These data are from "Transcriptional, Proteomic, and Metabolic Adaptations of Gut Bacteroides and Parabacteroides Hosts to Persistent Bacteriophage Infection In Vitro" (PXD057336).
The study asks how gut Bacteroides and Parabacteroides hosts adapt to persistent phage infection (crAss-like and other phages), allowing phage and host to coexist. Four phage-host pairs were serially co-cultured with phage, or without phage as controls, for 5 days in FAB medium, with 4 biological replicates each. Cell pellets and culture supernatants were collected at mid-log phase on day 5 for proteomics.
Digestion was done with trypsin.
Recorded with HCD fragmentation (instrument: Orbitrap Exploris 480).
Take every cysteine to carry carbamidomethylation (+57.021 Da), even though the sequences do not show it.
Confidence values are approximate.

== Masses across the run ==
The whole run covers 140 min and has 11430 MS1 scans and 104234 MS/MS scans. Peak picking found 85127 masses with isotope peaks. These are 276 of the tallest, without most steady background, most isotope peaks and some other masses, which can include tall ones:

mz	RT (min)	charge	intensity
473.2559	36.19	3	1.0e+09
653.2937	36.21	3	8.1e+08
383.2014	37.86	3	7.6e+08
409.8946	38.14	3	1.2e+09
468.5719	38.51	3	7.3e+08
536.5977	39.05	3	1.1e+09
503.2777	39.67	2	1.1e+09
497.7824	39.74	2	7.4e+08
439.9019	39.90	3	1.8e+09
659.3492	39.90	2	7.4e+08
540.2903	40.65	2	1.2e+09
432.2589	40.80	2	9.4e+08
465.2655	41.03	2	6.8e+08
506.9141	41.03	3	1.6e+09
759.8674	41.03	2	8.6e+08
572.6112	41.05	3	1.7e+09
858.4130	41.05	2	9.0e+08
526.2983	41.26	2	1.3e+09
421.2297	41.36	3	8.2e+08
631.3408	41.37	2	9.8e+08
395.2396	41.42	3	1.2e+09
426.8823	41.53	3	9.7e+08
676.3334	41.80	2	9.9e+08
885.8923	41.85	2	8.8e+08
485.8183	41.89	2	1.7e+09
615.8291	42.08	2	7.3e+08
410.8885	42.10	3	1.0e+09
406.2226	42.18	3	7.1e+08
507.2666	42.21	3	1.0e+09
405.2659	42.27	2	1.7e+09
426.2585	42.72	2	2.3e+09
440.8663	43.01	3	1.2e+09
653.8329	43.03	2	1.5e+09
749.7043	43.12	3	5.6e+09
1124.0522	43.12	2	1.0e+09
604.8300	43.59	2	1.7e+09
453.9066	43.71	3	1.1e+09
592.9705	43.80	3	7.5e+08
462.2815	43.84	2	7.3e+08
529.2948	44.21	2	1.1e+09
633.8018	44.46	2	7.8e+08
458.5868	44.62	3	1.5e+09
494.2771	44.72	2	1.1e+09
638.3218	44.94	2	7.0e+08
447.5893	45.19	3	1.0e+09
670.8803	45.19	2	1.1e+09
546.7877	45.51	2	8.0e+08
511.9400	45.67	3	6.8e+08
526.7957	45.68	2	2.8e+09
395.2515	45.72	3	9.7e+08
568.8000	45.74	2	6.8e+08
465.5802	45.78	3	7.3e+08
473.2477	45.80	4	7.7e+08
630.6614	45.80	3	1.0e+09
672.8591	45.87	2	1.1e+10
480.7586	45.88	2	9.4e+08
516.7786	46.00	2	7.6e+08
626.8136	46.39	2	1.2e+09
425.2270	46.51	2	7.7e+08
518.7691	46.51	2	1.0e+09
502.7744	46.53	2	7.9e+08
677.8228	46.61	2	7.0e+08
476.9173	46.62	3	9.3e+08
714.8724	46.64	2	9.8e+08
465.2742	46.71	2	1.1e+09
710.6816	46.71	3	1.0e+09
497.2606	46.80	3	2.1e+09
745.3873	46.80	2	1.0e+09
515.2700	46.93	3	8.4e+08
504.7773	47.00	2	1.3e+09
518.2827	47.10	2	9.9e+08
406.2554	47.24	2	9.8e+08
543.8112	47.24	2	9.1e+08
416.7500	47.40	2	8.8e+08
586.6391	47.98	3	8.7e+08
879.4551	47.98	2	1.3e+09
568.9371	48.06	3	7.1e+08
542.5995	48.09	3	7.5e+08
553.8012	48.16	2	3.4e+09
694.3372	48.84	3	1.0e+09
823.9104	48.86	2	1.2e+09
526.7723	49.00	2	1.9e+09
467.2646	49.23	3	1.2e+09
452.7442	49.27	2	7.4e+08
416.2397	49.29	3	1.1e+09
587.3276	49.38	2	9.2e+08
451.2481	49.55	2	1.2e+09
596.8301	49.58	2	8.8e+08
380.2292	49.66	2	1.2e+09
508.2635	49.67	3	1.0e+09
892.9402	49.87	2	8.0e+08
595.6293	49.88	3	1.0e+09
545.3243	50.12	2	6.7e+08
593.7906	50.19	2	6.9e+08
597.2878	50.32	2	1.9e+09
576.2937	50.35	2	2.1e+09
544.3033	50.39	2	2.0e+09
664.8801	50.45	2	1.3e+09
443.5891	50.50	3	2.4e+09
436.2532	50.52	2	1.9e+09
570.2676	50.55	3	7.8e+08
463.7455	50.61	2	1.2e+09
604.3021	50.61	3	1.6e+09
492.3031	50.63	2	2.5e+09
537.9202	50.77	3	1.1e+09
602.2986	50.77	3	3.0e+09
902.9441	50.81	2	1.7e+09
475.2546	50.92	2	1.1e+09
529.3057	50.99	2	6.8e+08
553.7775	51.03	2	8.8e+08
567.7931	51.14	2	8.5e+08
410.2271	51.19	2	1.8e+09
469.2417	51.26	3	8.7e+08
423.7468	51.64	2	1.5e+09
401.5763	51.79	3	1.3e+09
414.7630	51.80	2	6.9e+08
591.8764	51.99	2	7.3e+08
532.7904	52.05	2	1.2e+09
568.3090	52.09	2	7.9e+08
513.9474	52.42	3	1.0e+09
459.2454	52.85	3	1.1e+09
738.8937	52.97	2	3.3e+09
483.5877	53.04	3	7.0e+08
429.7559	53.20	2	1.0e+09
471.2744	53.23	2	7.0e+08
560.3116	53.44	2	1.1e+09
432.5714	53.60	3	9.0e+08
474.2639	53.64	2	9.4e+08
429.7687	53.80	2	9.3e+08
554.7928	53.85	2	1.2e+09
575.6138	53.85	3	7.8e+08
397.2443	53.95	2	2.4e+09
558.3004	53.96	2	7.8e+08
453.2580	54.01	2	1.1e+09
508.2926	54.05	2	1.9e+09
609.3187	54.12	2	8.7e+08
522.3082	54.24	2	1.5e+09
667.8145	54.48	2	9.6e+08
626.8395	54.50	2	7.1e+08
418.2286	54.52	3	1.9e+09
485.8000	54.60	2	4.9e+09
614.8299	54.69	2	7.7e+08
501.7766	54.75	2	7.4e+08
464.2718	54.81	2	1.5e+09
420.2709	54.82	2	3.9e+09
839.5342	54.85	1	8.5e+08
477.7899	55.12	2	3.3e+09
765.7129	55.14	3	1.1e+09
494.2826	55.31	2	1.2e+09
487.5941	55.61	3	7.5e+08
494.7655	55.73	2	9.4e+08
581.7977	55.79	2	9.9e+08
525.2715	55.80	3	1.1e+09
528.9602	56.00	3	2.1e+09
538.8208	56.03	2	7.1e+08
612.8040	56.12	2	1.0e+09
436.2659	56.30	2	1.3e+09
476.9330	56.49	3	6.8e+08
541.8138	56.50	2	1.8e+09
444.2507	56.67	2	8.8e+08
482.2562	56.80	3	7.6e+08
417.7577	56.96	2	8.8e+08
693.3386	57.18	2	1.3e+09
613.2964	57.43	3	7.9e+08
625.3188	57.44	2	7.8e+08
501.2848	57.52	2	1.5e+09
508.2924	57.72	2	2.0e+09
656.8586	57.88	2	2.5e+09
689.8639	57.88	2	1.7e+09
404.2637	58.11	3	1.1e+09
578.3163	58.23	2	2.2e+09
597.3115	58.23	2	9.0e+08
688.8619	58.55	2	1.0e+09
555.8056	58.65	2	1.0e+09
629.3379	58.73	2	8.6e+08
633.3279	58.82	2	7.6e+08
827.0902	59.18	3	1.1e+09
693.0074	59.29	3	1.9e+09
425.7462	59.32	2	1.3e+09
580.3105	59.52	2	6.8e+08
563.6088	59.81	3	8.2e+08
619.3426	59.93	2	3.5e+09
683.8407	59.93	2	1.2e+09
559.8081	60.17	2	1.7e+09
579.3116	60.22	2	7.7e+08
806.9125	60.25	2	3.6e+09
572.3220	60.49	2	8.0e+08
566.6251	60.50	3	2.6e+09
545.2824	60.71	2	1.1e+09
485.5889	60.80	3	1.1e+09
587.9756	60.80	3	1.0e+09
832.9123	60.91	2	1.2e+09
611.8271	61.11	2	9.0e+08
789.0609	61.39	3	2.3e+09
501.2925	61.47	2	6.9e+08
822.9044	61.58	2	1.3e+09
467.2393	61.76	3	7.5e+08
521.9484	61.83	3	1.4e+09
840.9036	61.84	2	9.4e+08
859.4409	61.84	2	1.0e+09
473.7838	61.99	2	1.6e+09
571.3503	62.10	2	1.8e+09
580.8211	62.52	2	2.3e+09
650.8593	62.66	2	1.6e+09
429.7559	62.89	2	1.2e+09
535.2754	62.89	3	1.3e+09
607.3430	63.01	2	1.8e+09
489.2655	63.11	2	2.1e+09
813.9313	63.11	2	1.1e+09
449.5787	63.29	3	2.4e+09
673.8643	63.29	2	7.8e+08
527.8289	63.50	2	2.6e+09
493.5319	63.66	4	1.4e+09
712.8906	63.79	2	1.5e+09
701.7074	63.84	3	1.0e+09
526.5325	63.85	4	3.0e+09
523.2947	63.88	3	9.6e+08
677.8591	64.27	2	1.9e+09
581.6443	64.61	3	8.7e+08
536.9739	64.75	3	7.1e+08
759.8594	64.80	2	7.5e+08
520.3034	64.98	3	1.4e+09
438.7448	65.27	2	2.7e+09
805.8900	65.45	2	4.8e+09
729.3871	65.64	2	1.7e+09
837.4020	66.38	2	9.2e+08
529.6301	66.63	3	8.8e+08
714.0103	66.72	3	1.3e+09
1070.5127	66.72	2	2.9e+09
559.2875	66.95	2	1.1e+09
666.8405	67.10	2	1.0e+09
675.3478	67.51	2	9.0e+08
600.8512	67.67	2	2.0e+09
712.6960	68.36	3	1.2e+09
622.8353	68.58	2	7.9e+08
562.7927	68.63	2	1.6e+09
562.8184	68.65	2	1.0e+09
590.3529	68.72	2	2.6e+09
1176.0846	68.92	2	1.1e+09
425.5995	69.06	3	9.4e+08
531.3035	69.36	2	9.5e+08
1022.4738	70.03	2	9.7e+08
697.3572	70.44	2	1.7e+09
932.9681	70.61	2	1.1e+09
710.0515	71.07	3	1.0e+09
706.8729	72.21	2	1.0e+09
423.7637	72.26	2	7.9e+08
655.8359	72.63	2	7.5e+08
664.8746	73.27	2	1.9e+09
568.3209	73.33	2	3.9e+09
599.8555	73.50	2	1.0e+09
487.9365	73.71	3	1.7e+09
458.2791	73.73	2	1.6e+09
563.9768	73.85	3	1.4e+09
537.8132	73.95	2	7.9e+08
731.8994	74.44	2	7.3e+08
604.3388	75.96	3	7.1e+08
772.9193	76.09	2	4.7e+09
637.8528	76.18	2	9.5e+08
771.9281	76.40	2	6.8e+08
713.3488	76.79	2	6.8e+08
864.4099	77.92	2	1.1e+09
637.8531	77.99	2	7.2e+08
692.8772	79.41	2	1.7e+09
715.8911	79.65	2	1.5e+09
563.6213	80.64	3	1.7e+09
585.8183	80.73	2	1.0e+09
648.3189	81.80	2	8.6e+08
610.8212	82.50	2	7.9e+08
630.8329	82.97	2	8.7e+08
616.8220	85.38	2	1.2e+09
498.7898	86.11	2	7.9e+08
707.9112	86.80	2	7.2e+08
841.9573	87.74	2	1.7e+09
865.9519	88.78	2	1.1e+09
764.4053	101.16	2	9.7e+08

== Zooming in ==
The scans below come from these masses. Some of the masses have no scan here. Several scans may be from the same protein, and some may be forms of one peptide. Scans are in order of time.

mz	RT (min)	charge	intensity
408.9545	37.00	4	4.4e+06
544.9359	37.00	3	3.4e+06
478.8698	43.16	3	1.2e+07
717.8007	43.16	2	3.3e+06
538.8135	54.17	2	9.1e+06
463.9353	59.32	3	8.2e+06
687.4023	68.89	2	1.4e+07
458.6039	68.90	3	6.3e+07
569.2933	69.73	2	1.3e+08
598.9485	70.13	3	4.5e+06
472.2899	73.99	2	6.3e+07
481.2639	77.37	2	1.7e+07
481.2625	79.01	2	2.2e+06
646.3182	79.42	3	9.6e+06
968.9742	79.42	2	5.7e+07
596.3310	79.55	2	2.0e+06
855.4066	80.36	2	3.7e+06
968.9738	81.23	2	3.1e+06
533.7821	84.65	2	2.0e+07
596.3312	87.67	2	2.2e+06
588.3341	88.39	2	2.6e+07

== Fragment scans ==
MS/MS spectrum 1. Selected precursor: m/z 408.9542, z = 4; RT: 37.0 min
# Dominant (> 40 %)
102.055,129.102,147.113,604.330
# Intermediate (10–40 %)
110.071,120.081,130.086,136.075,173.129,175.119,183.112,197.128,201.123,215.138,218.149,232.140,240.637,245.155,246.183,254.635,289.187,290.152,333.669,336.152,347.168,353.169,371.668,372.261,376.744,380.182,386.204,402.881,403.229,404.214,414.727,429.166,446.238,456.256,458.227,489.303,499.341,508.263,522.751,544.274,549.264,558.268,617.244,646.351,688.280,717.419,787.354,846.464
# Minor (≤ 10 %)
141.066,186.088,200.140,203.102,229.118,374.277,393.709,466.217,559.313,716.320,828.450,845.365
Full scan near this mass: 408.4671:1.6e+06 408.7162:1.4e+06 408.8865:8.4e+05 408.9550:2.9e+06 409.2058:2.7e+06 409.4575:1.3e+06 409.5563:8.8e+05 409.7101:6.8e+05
Annotation:
- immonium E, 102.055
- y1-H2O, 129.102
- y1-NH3, 130.086
- y1, 147.113
- y4²⁺, 245.155
- y2, 246.183
- y3, 374.277
- y7-H2O²⁺, 414.727
- int. DDKV, 458.227
- y4, 489.303
- y5, 604.330
- b6, 688.280
- y6, 717.419
- b7, 787.354
- y7-H2O, 828.450
- y7, 846.464
Candidate peptides: {"ACRENGVEIDDKVK": "confident"}
Source protein: Formate acetyltransferase (pflB, A0A412PH11, Bacteroides intestinalis)

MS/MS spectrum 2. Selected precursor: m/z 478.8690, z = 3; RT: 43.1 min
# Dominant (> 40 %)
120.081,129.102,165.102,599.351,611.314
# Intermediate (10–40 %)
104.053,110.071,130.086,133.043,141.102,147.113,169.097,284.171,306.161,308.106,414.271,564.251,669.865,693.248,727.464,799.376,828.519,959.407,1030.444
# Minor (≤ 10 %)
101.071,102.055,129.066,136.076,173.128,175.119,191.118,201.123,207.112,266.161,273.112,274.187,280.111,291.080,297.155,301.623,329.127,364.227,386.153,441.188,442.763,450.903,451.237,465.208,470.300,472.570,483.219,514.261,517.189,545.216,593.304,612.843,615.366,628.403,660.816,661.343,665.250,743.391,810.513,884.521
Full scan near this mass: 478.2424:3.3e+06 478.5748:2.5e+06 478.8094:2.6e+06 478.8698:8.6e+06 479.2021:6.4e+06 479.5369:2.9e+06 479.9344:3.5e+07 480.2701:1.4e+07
Annotation:
- immonium E, 102.055
- immonium M, 104.053
- immonium H, 110.071
- immonium F, 120.081
- y1-H2O, 129.102
- y1-NH3, 130.086
- immonium C(cam), 133.043
- y1, 147.113
- y3²⁺, 207.112
- y2-H2O, 266.161
- a2, 280.111
- y2, 284.171
- y5-H2O²⁺, 297.155
- y5²⁺, 306.161
- b2, 308.106
- int. CPA, 329.127
- int. PTEH, 465.208
- y4, 514.261
- int. PACGM, 517.189
- y10²⁺, 564.251
- y5-H2O, 593.304
- y5, 611.314
- a6, 665.250
- b6, 693.248
- y7, 799.376
- y8, 959.407
- y9, 1030.444
Candidate peptides: {"FCPACGMPTEHK": "confident"}
Source protein: NAD(+) diphosphatase (HMPREF2531_01196, A0A139LQS2, Bacteroides intestinalis)
Probable co-eluting peptide: KTVTIPAVK/2 at m/z 478.81, with y4 414.271, y6 628.403, b8 810.513, y8 828.519

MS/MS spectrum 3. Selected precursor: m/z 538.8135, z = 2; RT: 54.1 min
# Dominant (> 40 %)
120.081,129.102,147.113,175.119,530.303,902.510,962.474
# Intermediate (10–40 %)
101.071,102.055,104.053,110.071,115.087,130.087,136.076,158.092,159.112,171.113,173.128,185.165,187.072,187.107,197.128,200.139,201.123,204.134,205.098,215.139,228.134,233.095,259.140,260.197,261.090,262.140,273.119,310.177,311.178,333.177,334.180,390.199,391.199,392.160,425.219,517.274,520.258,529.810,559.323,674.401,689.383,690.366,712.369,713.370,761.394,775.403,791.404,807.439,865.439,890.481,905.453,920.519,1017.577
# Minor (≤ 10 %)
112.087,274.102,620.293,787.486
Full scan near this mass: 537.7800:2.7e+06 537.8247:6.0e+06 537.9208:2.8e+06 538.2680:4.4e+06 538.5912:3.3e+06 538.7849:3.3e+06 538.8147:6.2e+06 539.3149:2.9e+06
Annotation:
- immonium R-NH3, 112.087
- immonium Y, 136.076
- y1-NH3, 158.092
- y1, 175.119
- y2-NH3, 273.119
- precursor-H2O²⁺, 529.810
- precursor-NH3²⁺, 530.303
- b6, 674.401
- b7, 787.486
- y7, 807.439
- b8, 902.510
- y8, 920.519
Candidate peptides: {"RLALYGIDR": "probable"}
Source protein: Formate acetyltransferase (pflB, A0A412PH11, Bacteroides intestinalis)

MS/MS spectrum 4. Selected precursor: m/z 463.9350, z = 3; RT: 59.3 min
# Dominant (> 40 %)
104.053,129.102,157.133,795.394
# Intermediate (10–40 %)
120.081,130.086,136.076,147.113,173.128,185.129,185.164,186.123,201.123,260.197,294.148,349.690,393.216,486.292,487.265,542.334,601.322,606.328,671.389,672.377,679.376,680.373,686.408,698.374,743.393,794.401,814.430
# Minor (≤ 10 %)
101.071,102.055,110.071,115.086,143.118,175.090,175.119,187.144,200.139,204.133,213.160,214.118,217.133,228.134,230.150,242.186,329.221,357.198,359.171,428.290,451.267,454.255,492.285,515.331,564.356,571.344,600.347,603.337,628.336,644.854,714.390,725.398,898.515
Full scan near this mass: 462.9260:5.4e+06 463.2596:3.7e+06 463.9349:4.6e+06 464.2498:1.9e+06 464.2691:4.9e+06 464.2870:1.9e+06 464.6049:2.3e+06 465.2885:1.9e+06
Annotation:
- immonium M, 104.053
- immonium F, 120.081
- y1-H2O, 129.102
- y1-NH3, 130.086
- y1, 147.113
- a2, 157.133
- b2, 185.129
- int. GGI, 228.134
- y2-CH4SO, 230.150
- y2, 294.148
- int. PFGG, 359.171
- y3, 393.216
- y4, 492.285
- y11²⁺, 603.337
- y5, 606.328
- b7, 671.389
- b9, 898.515
Candidate peptides: {"AIKPFGGINVVM(+15.99)K": "confident"}
Source protein: Formate acetyltransferase (pflB, A0A412PH11, Bacteroides intestinalis)

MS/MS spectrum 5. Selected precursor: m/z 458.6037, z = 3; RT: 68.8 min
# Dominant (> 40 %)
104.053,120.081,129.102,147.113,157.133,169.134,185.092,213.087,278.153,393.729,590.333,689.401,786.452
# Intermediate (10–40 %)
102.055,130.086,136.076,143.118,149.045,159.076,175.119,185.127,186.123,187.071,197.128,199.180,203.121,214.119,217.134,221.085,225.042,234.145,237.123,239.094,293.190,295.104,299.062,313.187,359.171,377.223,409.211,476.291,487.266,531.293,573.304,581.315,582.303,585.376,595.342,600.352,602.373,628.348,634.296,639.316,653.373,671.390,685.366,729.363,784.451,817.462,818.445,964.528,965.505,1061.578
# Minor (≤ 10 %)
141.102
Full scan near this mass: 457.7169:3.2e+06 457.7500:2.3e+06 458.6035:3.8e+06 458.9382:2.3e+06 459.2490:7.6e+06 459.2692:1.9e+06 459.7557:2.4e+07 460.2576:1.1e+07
Compared with scan 4, the neutral mass is about 15.99 Da lighter. The peaks in common include that scan's b2, b7 and y1. Moved by the same mass, divided by the ion's charge: that scan's y2 to 278.153, y3 to 377.223, y4 to 476.291, y5 to 590.333, y11²⁺ to 595.342.
Annotation:
- immonium M, 104.053
- immonium F, 120.081
- y1-H2O, 129.102
- y1-NH3, 130.086
- y1, 147.113
- a2, 157.133
- b2, 185.127
- b4-NH3²⁺, 197.128
- y2, 278.153
- int. NVV, 313.187
- int. PFGG, 359.171
- y3, 377.223
- y4, 476.291
- y10²⁺, 531.293
- y5-NH3, 573.304
- y5, 590.333
- y11²⁺, 595.342
- b7-H2O, 653.373
- b7, 671.390
- y8, 817.462
- y9, 964.528
- y10, 1061.578
Candidate peptides: {"AIKPFGGINVVMK": "confident"}
Source protein: Formate acetyltransferase (pflB, A0A412PH11, Bacteroides intestinalis)

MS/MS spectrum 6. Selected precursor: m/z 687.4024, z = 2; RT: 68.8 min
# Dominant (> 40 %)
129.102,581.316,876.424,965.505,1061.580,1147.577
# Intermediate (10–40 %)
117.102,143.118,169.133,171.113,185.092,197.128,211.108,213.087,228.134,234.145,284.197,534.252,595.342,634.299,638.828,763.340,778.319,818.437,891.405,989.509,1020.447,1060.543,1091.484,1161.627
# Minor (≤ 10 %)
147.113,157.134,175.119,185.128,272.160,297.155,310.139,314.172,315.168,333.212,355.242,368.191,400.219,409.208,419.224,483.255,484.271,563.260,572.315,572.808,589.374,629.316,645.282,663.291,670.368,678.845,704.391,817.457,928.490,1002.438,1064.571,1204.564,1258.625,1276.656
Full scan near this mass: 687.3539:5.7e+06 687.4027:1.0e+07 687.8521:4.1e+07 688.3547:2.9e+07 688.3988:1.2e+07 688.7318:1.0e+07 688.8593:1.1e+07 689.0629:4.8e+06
The same neutral mass as scan 5, in a different charge state and at about the same time. The peaks in common include that scan's b2, y1, y8, y10 and y11²⁺.
Annotation:
- y1-H2O, 129.102
- y1, 147.113
- a2, 157.134
- b2, 185.128
- y11²⁺, 595.342
- y8, 817.457
- y10, 1061.580
Candidate peptides: {"AIKPFGGINVVMK": "probable"}
Source protein: Formate acetyltransferase (pflB, A0A412PH11, Bacteroides intestinalis)
Probable co-eluting peptide: VQSALLEAMQER/2 at m/z 687.85, with y1 175.119, b2 228.134, b3 315.168, y4 563.260, y5 634.299, y6 763.340, y7 876.424, y8 989.509, y9 1060.543, y10 1147.577

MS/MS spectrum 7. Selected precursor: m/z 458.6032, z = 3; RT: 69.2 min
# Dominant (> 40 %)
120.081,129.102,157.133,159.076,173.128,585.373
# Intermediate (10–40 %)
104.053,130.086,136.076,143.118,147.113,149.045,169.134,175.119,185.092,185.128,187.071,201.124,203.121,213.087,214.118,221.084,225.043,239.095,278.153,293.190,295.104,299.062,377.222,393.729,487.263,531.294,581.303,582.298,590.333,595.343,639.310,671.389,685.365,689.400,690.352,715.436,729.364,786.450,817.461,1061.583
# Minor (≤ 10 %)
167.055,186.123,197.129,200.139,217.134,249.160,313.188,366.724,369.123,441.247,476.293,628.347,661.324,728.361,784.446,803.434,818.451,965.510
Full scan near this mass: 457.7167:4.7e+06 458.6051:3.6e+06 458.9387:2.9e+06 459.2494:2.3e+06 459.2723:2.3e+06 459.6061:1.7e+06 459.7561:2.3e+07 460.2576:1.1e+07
The same precursor as scan 5 and at about the same time. Shared peaks include scan 5's y2, y3, y4, y5, y8, y10, y10²⁺ and y11²⁺.
Annotation:
- immonium M, 104.053
- immonium F, 120.081
- y1-H2O, 129.102
- y1-NH3, 130.086
- y1, 147.113
- a2, 157.133
- b2, 185.128
- b4-NH3²⁺, 197.129
- y2, 278.153
- int. NVV, 313.188
- y3, 377.222
- b9-NH3²⁺, 441.247
- y4, 476.293
- y10²⁺, 531.294
- y5, 590.333
- y11²⁺, 595.343
- b7, 671.389
- y8, 817.461
- y10, 1061.583
Candidate peptides: {"AIKPFGGINVVMK": "confident"}
Source protein: Formate acetyltransferase (pflB, A0A412PH11, Bacteroides intestinalis)

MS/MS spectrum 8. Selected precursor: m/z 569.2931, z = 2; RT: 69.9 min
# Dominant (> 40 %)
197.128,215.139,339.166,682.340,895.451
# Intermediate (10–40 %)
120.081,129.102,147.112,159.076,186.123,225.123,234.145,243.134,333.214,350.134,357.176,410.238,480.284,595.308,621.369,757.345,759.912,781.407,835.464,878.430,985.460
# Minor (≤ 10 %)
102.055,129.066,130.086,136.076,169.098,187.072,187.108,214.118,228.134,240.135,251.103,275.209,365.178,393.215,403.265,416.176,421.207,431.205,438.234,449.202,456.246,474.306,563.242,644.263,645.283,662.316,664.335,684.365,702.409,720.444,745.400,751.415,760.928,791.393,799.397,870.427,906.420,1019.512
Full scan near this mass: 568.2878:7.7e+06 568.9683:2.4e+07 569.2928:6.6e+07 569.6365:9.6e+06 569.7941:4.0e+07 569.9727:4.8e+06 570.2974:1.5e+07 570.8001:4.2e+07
Annotation:
- a1, 102.055
- immonium F, 120.081
- y1-H2O, 129.102
- y1-NH3, 130.086
- y1, 147.112
- int. VS-H2O, 169.098
- int. NV-CO, 186.123
- int. VS, 187.108
- int. NV, 214.118
- a2, 215.139
- b2-H2O, 225.123
- int. IN, 228.134
- y2, 234.145
- b2, 243.134
- y3, 333.214
- b3-H2O, 339.166
- int. SDF, 350.134
- b3, 357.176
- int. NVSD, 416.176
- b4-H2O, 438.234
- int. VSDF, 449.202
- b4, 456.246
- y4, 480.284
- y5, 595.308
- y6-H2O, 664.335
- y6, 682.340
- y7, 781.407
- y8-NH3, 878.430
- y8, 895.451
Candidate peptides: {"EINVSDFVSK": "confident"}
Source protein: Formate acetyltransferase (pflB, A0A412PH11, Bacteroides intestinalis)

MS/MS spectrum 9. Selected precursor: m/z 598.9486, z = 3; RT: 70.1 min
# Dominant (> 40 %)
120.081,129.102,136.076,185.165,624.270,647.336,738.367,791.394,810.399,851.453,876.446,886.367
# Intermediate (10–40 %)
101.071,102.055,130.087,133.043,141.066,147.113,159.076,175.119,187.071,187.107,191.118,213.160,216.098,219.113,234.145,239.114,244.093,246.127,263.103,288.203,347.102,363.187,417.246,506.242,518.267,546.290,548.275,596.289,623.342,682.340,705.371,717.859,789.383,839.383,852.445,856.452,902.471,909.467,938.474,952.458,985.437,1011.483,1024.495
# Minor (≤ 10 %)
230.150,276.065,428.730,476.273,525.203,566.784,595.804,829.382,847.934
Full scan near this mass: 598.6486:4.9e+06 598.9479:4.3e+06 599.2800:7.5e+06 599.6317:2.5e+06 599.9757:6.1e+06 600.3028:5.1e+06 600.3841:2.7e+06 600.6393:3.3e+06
Annotation:
- immonium E, 102.055
- immonium F, 120.081
- immonium Y, 136.076
- y1, 175.119
- b2, 239.114
- b5²⁺, 263.103
- y2, 288.203
- y3, 417.246
- b5, 525.203
- y4, 546.290
- b6, 624.270
- y5, 647.336
- y6, 810.399
- b8, 886.367
- y7, 909.467
- b9, 985.437
- y8, 1024.495
Candidate peptides: {"THNDGVFDVYTEEIR": "confident"}
Source protein: Formate acetyltransferase (pflB, A0A412PH11, Bacteroides intestinalis)
Probable co-eluting peptide: ADCIDFLESK/2 at m/z 599.28, with y1 147.113, b2 187.071, y2 234.145, b3 347.102, y3 363.187, y4 476.273, y5 623.342, y6 738.367, y7 851.453, y8 1011.483

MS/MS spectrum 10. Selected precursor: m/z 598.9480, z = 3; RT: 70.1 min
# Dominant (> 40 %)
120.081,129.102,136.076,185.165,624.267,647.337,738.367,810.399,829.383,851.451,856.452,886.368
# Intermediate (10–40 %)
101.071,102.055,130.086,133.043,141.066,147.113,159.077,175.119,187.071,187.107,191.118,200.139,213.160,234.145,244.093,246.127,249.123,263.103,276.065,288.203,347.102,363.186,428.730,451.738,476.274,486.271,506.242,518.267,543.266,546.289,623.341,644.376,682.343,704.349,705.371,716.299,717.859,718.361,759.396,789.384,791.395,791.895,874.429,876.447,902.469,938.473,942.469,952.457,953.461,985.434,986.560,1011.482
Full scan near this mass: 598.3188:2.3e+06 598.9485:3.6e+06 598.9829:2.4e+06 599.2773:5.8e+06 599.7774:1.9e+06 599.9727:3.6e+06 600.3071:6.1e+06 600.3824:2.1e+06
The same precursor as scan 9 and at about the same time. Recurring here: that scan's b6, b8, b9, y1, y2, y4, y5 and y6.
Annotation:
- immonium E, 102.055
- immonium F, 120.081
- immonium Y, 136.076
- y1, 175.119
- b5²⁺, 263.103
- y2, 288.203
- y4, 546.289
- b6, 624.267
- y5, 647.337
- y6, 810.399
- b8, 886.368
- b9, 985.434
Candidate peptides: {"THNDGVFDVYTEEIR": "confident"}
Source protein: Formate acetyltransferase (pflB, A0A412PH11, Bacteroides intestinalis)
Probable co-eluting peptide: ADCIDFLESK/2 at m/z 599.28, with y1 147.113, b2 187.071, y2 234.145, b3 347.102, y3 363.186, y4 476.274, y5 623.341, y6 738.367, y7 851.451, y8 1011.482

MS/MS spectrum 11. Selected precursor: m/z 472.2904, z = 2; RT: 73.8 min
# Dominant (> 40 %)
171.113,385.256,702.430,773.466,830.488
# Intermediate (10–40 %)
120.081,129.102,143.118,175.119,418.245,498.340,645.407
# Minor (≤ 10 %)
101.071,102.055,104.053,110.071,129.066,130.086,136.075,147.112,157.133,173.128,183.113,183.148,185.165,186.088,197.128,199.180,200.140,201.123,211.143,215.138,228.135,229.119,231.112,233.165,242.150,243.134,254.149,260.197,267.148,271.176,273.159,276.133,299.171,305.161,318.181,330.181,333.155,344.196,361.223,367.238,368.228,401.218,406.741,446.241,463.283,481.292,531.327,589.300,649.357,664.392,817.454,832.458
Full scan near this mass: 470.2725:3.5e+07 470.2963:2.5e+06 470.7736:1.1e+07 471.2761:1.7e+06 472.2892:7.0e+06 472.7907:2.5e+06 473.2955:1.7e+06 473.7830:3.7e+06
Annotation:
- int. GA-CO, 101.071
- immonium F, 120.081
- int. GA, 129.066
- a2, 143.118
- b2, 171.113
- y1, 175.119
- int. IP-CO, 183.148
- int. GAG, 186.088
- int. IP, 211.143
- b3, 242.150
- y2-NH3, 271.176
- int. AGF, 276.133
- b4, 299.171
- int. GFI, 318.181
- int. GAGF, 333.155
- y3-NH3, 368.228
- y3, 385.256
- a5, 418.245
- b5, 446.241
- precursor-H2O²⁺, 463.283
- y4, 498.340
- y5, 645.407
- y6, 702.430
- y7, 773.466
- y8, 830.488
Candidate peptides: {"LGAGFIPIR": "confident"}
Source protein: Adenine phosphoribosyltransferase (apt, A0A415NGH2, Bacteroides intestinalis)

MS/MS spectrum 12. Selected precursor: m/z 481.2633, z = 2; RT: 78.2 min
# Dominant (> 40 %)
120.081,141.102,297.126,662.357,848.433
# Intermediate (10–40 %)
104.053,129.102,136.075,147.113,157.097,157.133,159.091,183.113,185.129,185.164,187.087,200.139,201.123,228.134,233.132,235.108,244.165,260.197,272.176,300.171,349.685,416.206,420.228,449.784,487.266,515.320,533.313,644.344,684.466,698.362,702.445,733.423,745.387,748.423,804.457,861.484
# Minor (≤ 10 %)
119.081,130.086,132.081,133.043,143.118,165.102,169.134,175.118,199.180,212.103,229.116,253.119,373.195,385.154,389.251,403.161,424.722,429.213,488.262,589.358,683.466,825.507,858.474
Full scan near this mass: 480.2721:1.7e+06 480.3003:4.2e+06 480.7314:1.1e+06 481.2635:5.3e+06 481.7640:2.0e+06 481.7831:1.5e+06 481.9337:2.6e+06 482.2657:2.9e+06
Annotation:
- y1-H2O, 129.102
- y1-NH3, 130.086
- immonium C(cam), 133.043
- y1, 147.113
- immonium W, 159.091
- y2, 260.197
- a2, 272.176
- b2, 300.171
- y6-NH3²⁺, 416.206
- y3, 420.228
- y6²⁺, 424.722
- b3, 429.213
- y4, 533.313
- y5-H2O, 644.344
- y5, 662.357
- y6, 848.433
Candidate peptides: {"IWELCLK": "confident"}
Source protein: Formate acetyltransferase (pflB, A0A412PH11, Bacteroides intestinalis)

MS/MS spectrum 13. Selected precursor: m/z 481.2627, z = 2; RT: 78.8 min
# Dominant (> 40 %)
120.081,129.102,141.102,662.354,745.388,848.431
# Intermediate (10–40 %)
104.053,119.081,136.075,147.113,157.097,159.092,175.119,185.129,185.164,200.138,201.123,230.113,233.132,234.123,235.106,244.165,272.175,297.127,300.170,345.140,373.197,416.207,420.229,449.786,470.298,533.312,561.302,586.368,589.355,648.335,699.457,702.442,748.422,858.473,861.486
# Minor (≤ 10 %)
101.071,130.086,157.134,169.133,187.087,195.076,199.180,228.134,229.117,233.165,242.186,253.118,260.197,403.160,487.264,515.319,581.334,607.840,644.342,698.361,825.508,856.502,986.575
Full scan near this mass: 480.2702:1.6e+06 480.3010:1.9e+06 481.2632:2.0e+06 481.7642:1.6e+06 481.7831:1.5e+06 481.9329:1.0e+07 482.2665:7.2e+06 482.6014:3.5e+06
Same precursor as scan 12. Recurring here: scan 12's b2, y1, y2, y3, y4, y5 and y6.
Annotation:
- y1-H2O, 129.102
- y1-NH3, 130.086
- y1, 147.113
- immonium W, 159.092
- y2-H2O, 242.186
- y2, 260.197
- a2, 272.175
- b2, 300.170
- y6-NH3²⁺, 416.207
- y3, 420.229
- y4, 533.312
- y5-H2O, 644.342
- y5, 662.354
- y6, 848.431
Candidate peptides: {"IWELCLK": "confident"}
Source protein: Formate acetyltransferase (pflB, A0A412PH11, Bacteroides intestinalis)

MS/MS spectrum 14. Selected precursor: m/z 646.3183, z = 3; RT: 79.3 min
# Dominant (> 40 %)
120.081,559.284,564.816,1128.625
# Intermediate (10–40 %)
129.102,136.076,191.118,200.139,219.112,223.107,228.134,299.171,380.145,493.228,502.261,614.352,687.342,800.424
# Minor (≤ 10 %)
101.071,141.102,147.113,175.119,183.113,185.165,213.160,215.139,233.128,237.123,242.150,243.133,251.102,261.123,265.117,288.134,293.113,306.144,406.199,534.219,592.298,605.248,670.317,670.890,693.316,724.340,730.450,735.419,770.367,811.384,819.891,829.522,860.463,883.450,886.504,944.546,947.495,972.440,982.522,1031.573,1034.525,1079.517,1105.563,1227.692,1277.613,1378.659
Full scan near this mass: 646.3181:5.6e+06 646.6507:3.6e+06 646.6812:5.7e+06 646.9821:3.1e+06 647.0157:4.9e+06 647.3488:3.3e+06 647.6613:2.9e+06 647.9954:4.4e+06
Annotation:
- immonium Q, 101.071
- immonium F, 120.081
- immonium Y, 136.076
- y1, 175.119
- a2, 200.139
- b2, 228.134
- int. PY-CO, 233.128
- int. YT-CO, 237.123
- int. LQ, 242.150
- int. PY, 261.123
- int. YT, 265.117
- b3, 299.171
- y4, 502.261
- int. PYTGD, 534.219
- b5, 559.284
- y6-NH3, 670.317
- y6, 687.342
- y7, 800.424
- y15-NH3²⁺, 811.384
- y15²⁺, 819.891
- y8, 947.495
- b10-H2O, 972.440
- y9, 1034.525
- y10, 1105.563
- y12, 1277.613
- b13, 1378.659
Candidate peptides: {"NIAPYTGDASFLQGPTER": "confident"}
Source protein: Formate acetyltransferase (pflB, A0A412PH11, Bacteroides intestinalis)
Probable co-eluting peptide: FASYELVPSDVQDKLVK/3 at m/z 646.68, with y1 147.113, b2 219.112, b3 306.144, y6 730.450, y8 944.546, y9 1031.573, y10 1128.625, y11 1227.692

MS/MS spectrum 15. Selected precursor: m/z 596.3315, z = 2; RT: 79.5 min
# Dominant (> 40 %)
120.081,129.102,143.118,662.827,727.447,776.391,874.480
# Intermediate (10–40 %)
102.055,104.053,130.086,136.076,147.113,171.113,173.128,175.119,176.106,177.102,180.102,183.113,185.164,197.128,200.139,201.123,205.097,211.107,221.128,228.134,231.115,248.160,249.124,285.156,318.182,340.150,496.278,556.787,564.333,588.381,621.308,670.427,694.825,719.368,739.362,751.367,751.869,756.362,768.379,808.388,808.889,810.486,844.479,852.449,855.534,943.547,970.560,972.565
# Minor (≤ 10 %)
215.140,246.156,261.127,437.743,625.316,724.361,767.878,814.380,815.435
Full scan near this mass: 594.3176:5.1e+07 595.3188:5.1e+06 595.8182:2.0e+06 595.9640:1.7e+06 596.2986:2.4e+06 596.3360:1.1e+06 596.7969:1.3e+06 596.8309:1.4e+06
Annotation:
- immonium M, 104.053
- immonium F, 120.081
- y1, 175.119
- a2, 177.102
- b2, 205.097
- b3, 318.182
- y8²⁺, 437.743
- precursor-CH4SO²⁺, 564.333
- y6, 670.427
- y7, 727.447
- y8-CH4SO, 810.486
- y8, 874.480
Candidate peptides: {"GFIM(+15.99)GPILATR": "confident"}
Source protein: Adenine phosphoribosyltransferase (apt, A0A415NGH2, Bacteroides intestinalis)

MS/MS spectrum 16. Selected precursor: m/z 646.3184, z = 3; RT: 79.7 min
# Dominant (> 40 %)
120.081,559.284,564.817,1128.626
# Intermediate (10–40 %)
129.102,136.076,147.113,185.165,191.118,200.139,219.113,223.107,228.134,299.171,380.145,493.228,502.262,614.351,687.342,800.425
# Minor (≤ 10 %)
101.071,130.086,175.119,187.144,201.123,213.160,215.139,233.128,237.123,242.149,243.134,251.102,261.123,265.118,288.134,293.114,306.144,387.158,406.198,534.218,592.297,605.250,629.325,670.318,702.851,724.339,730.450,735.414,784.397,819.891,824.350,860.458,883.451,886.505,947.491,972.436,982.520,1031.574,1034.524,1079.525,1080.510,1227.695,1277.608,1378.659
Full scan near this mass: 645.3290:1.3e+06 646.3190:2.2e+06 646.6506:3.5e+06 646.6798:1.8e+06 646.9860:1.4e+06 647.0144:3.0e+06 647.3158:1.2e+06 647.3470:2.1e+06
The same precursor as scan 14 and at about the same time. Shared peaks include scan 14's y1, y4, y6, y7, y8, y9, y12 and y15²⁺.
Annotation:
- immonium Q, 101.071
- immonium F, 120.081
- immonium Y, 136.076
- y1, 175.119
- a2, 200.139
- b2, 228.134
- int. PY-CO, 233.128
- int. YT-CO, 237.123
- int. LQ, 242.149
- int. PY, 261.123
- int. YT, 265.118
- b3, 299.171
- y4, 502.262
- int. PYTGD, 534.218
- b5, 559.284
- y6-NH3, 670.318
- y6, 687.342
- y7, 800.425
- y15²⁺, 819.891
- y8, 947.491
- b10-H2O, 972.436
- y9, 1034.524
- y12, 1277.608
- b13, 1378.659
Candidate peptides: {"NIAPYTGDASFLQGPTER": "confident"}
Source protein: Formate acetyltransferase (pflB, A0A412PH11, Bacteroides intestinalis)
Probable co-eluting peptide: FASYELVPSDVQDKLVK/3 at m/z 646.68, with y1 147.113, b2 219.113, b3 306.144, y6 730.450, y9 1031.574, y10 1128.626, y11 1227.695

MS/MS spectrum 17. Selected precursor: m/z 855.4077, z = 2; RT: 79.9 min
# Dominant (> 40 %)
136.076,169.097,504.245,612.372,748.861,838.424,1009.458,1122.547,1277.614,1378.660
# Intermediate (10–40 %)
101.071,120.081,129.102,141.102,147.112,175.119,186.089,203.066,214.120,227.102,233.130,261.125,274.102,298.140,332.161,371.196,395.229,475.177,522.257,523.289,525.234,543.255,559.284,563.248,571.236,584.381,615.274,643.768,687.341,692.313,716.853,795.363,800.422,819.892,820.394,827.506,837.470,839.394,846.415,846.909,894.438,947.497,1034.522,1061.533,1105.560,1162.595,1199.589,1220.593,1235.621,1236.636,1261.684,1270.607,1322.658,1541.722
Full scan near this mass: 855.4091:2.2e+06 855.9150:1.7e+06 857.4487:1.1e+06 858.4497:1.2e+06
Relative to scan 14, this peptide measures about 227.13 Da lighter. The peaks in common include that scan's y1, y6, y7, y8, y9, y10, y12 and y15²⁺. Shifted by that mass: scan 14's b5 to 332.161 (b3 here).
Annotation:
- immonium Q, 101.071
- immonium F, 120.081
- immonium Y, 136.076
- a2, 141.102
- b2, 169.097
- y1, 175.119
- int. TGD, 274.102
- b3, 332.161
- y5, 559.284
- y6, 687.341
- y7, 800.422
- y15²⁺, 819.892
- y15²⁺ isotope, 820.394
- y8, 947.497
- y9, 1034.522
- y10, 1105.560
- y11, 1220.593
- y12, 1277.614
- y13, 1378.660
- y14, 1541.722
Candidate peptides: {"APYTGDASFLQGPTER": "confident"}
Source protein: Formate acetyltransferase (pflB, A0A412PH11, Bacteroides intestinalis)

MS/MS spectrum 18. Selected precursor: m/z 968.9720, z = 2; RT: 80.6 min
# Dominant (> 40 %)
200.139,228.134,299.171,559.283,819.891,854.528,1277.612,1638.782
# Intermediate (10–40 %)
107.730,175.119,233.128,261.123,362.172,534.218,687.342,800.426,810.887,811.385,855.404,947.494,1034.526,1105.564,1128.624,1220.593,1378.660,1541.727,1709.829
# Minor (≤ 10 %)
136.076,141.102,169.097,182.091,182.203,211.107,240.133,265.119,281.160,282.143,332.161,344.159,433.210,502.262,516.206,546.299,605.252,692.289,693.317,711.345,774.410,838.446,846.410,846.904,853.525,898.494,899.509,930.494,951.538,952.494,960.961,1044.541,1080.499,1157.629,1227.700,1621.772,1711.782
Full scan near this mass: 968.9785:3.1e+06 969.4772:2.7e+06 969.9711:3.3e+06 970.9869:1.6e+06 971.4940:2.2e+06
The same neutral mass as scan 14, in a different charge state. Recurring here: scan 14's y4, y6, y7, y8, y9, y10, y12 and y15²⁺.
Annotation:
- immonium Y, 136.076
- int. AP-CO, 141.102
- int. AP, 169.097
- y1, 175.119
- a2, 200.139
- b2-NH3, 211.107
- b2, 228.134
- int. PY-CO, 233.128
- int. PY, 261.123
- int. YT, 265.119
- b3-H2O, 281.160
- b3-NH3, 282.143
- b3, 299.171
- int. APY, 332.161
- int. PYT-H2O, 344.159
- int. PYT, 362.172
- int. APYT, 433.210
- y4, 502.262
- int. PYTGD, 534.218
- b5, 559.283
- int. PYTGDA, 605.252
- y6, 687.342
- y7, 800.426
- y15-H2O²⁺, 810.887
- y15-NH3²⁺, 811.385
- y15²⁺, 819.891
- y16-H2O²⁺, 846.410
- y16-NH3²⁺, 846.904
- y16²⁺, 855.404
- y8, 947.494
- y9, 1034.526
- y10, 1105.564
- y11, 1220.593
- y12, 1277.612
- b13, 1378.660
- y14, 1541.727
- y15, 1638.782
Candidate peptides: {"NIAPYTGDASFLQGPTER": "confident"}
Source protein: Formate acetyltransferase (pflB, A0A412PH11, Bacteroides intestinalis)

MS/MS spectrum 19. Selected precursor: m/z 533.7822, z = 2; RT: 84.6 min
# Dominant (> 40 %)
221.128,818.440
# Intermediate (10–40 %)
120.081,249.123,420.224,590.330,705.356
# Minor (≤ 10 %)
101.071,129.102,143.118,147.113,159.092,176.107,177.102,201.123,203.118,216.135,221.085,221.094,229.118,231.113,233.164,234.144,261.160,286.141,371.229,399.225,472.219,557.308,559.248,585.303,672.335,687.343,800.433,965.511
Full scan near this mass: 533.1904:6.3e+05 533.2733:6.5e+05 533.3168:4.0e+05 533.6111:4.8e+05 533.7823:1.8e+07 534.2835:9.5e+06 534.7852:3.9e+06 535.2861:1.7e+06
Annotation:
- immonium F, 120.081
- y1-H2O, 129.102
- y1, 147.113
- immonium W, 159.092
- int. ID-CO, 201.123
- y2-H2O, 216.135
- a2, 221.128
- int. ID, 229.118
- b2-H2O, 231.113
- int. FI-CO, 233.164
- y2, 234.144
- b2, 249.123
- int. FI, 261.160
- int. IDG, 286.141
- int. IDGL, 399.225
- y3, 420.224
- int. DGLW, 472.219
- y5, 590.330
- y6-H2O, 687.343
- y6, 705.356
- y7-H2O, 800.433
- y7, 818.440
- y8, 965.511
Candidate peptides: {"TFIDGLWSK": "confident"}
Source protein: Formate acetyltransferase (pflB, A0A412PH11, Bacteroides intestinalis)

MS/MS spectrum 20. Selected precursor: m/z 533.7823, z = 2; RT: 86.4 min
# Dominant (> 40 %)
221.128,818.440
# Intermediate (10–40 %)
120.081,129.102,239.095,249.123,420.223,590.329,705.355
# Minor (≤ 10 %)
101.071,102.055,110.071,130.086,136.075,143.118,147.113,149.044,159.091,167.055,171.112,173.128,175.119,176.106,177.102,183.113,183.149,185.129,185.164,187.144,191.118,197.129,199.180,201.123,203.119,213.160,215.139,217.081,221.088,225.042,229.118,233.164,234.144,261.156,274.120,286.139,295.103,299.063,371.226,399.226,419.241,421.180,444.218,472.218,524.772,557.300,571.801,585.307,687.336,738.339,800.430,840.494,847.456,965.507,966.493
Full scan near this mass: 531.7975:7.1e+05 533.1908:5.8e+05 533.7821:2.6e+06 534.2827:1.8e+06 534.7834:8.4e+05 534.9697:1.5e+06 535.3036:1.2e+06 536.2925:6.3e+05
The same precursor as scan 19, but 2 min later. Shared peaks include that scan's b2, y1, y2, y3, y5, y6, y7 and y8.
Annotation:
- immonium F, 120.081
- y1-H2O, 129.102
- y1-NH3, 130.086
- int. GL-CO, 143.118
- y1, 147.113
- immonium W, 159.091
- int. GL, 171.112
- int. ID-CO, 201.123
- a2, 221.128
- int. ID, 229.118
- y2, 234.144
- b2, 249.123
- int. WS, 274.120
- int. IDG, 286.139
- int. IDGL, 399.226
- y3, 420.223
- int. DGLW, 472.218
- precursor-H2O²⁺, 524.772
- y5, 590.329
- y6, 705.355
- y7-H2O, 800.430
- y7, 818.440
- y8, 965.507
Candidate peptides: {"TFIDGLWSK": "confident"}
Source protein: Formate acetyltransferase (pflB, A0A412PH11, Bacteroides intestinalis)

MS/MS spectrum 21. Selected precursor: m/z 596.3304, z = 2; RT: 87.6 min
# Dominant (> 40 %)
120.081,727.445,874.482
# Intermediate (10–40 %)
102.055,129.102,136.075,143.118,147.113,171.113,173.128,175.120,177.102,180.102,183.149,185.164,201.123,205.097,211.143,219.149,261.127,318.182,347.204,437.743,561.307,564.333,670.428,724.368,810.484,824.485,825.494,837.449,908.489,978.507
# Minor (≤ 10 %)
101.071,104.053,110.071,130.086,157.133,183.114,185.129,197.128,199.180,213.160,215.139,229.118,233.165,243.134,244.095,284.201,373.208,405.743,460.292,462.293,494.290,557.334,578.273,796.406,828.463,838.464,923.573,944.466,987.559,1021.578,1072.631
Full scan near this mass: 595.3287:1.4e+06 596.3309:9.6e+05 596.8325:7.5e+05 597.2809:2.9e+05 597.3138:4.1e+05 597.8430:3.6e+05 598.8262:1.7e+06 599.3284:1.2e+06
Same precursor as scan 15, but 8 min later. Shared peaks include that scan's b2, b3, y1, y6, y7, y8 and y8²⁺.
Annotation:
- immonium M, 104.053
- immonium F, 120.081
- y1, 175.120
- a2, 177.102
- b2, 205.097
- b3, 318.182
- y3, 347.204
- y8-CH4SO²⁺, 405.743
- y8²⁺, 437.743
- y4, 460.292
- y9²⁺, 494.290
- precursor-CH4SO²⁺, 564.333
- y6, 670.428
- y7, 727.445
- y8-CH4SO, 810.484
- y8, 874.482
- y9-CH4SO, 923.573
- y9, 987.559
Candidate peptides: {"GFIM(+15.99)GPILATR": "confident"}
Source protein: Adenine phosphoribosyltransferase (apt, A0A415NGH2, Bacteroides intestinalis)

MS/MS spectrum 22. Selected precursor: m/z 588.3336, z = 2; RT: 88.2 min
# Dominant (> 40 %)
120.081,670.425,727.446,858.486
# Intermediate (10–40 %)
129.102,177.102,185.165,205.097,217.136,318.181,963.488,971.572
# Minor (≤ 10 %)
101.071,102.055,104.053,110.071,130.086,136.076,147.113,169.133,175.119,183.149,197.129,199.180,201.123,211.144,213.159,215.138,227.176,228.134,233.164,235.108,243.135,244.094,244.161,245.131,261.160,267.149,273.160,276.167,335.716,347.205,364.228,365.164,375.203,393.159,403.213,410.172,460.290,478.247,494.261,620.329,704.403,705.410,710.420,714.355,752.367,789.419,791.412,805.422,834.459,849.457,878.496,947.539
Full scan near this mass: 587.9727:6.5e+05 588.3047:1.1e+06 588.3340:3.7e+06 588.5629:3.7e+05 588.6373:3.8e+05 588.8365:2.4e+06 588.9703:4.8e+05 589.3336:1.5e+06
Relative to scan 21, the neutral mass is about 15.99 Da lighter. Shared peaks include scan 21's b2, b3, y1, y3, y4, y6 and y7. Moved by the same mass: that scan's y8 to 858.486, y9 to 971.572.
Annotation:
- immonium M, 104.053
- immonium F, 120.081
- y1, 175.119
- a2, 177.102
- int. PI-CO, 183.149
- int. IL-CO, 199.180
- b2, 205.097
- int. PI, 211.144
- int. IM-CO, 217.136
- int. IL, 227.176
- int. FI-CO, 233.164
- int. IM, 245.131
- int. FI, 261.160
- y2, 276.167
- b3, 318.181
- y6²⁺, 335.716
- y3, 347.205
- y7²⁺, 364.228
- y4, 460.290
- y6, 670.425
- y7-NH3, 710.420
- y7, 727.446
- y8, 858.486
- y9, 971.572
Candidate peptides: {"GFIMGPILATR": "confident"}
Source protein: Adenine phosphoribosyltransferase (apt, A0A415NGH2, Bacteroides intestinalis)

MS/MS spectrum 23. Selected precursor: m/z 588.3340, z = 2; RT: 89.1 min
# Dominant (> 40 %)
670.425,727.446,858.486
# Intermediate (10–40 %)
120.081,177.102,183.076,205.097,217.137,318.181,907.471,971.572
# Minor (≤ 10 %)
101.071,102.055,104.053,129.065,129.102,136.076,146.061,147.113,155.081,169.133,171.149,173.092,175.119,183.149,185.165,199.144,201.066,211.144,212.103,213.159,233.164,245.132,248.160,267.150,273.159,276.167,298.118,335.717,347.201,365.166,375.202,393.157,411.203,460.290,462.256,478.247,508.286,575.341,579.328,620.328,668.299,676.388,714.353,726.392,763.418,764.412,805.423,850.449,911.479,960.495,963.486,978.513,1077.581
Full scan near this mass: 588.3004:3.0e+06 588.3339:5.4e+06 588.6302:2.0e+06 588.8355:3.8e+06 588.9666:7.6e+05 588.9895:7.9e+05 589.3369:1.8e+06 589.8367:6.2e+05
Same precursor as scan 22. The peaks in common include that scan's y2, y3, y4, y6, y6²⁺, y7, y8 and y9.
Annotation:
- immonium M, 104.053
- immonium F, 120.081
- int. GP, 155.081
- int. AT, 173.092
- y1, 175.119
- a2, 177.102
- int. PI-CO, 183.149
- b2, 205.097
- int. PI, 211.144
- int. IM-CO, 217.137
- int. IM, 245.132
- y2, 276.167
- b3, 318.181
- y6²⁺, 335.717
- y3, 347.201
- y4, 460.290
- precursor-H2O²⁺, 579.328
- y6, 670.425
- y7, 727.446
- y8, 858.486
- y9, 971.572
Candidate peptides: {"GFIMGPILATR": "confident"}
Source protein: Adenine phosphoribosyltransferase (apt, A0A415NGH2, Bacteroides intestinalis)

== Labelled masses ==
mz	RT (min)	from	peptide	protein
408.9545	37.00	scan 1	ACRENGVEIDDKVK	pflB
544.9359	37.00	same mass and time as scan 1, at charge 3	ACRENGVEIDDKVK	pflB
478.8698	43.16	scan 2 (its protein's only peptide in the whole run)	FCPACGMPTEHK	NAD(+) diphosphatase (A0A139LQS2) (rests on one peptide)
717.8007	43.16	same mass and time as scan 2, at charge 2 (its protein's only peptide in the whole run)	FCPACGMPTEHK	NAD(+) diphosphatase (A0A139LQS2) (rests on one peptide)
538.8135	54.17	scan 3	RLALYGIDR	pflB
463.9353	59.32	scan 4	AIKPFGGINVVM(+15.99)K	pflB
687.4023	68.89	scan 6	AIKPFGGINVVMK	pflB
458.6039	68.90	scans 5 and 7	AIKPFGGINVVMK	pflB
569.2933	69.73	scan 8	EINVSDFVSK	pflB
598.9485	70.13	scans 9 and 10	THNDGVFDVYTEEIR	pflB
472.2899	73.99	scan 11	LGAGFIPIR	apt
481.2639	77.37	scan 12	IWELCLK	pflB
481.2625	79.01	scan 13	IWELCLK	pflB
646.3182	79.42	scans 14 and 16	NIAPYTGDASFLQGPTER	pflB
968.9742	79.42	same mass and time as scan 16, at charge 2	NIAPYTGDASFLQGPTER	pflB
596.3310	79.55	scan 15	GFIM(+15.99)GPILATR	apt
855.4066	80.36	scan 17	APYTGDASFLQGPTER	pflB
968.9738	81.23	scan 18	NIAPYTGDASFLQGPTER	pflB
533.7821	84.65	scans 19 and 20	TFIDGLWSK	pflB
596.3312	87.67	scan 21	GFIM(+15.99)GPILATR	apt
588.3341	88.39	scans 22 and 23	GFIMGPILATR	apt

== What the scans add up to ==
- Scans 1, 3, 4, 5, 6, 7, 8, 9, 10, 12, 13, 14, 16, 17, 18, 19 and 20: 9 peptides of Formate acetyltransferase (pflB, A0A412PH11, Bacteroides intestinalis). These scans cover residues 6-42, 46-52, 101-127, 136-150 and 176-184 of its 742 residues.
- Scans 11, 15, 21, 22 and 23: 2 peptides of Adenine phosphoribosyltransferase (apt, A0A415NGH2, Bacteroides intestinalis). These scans cover residues 64-83 of its 176 residues.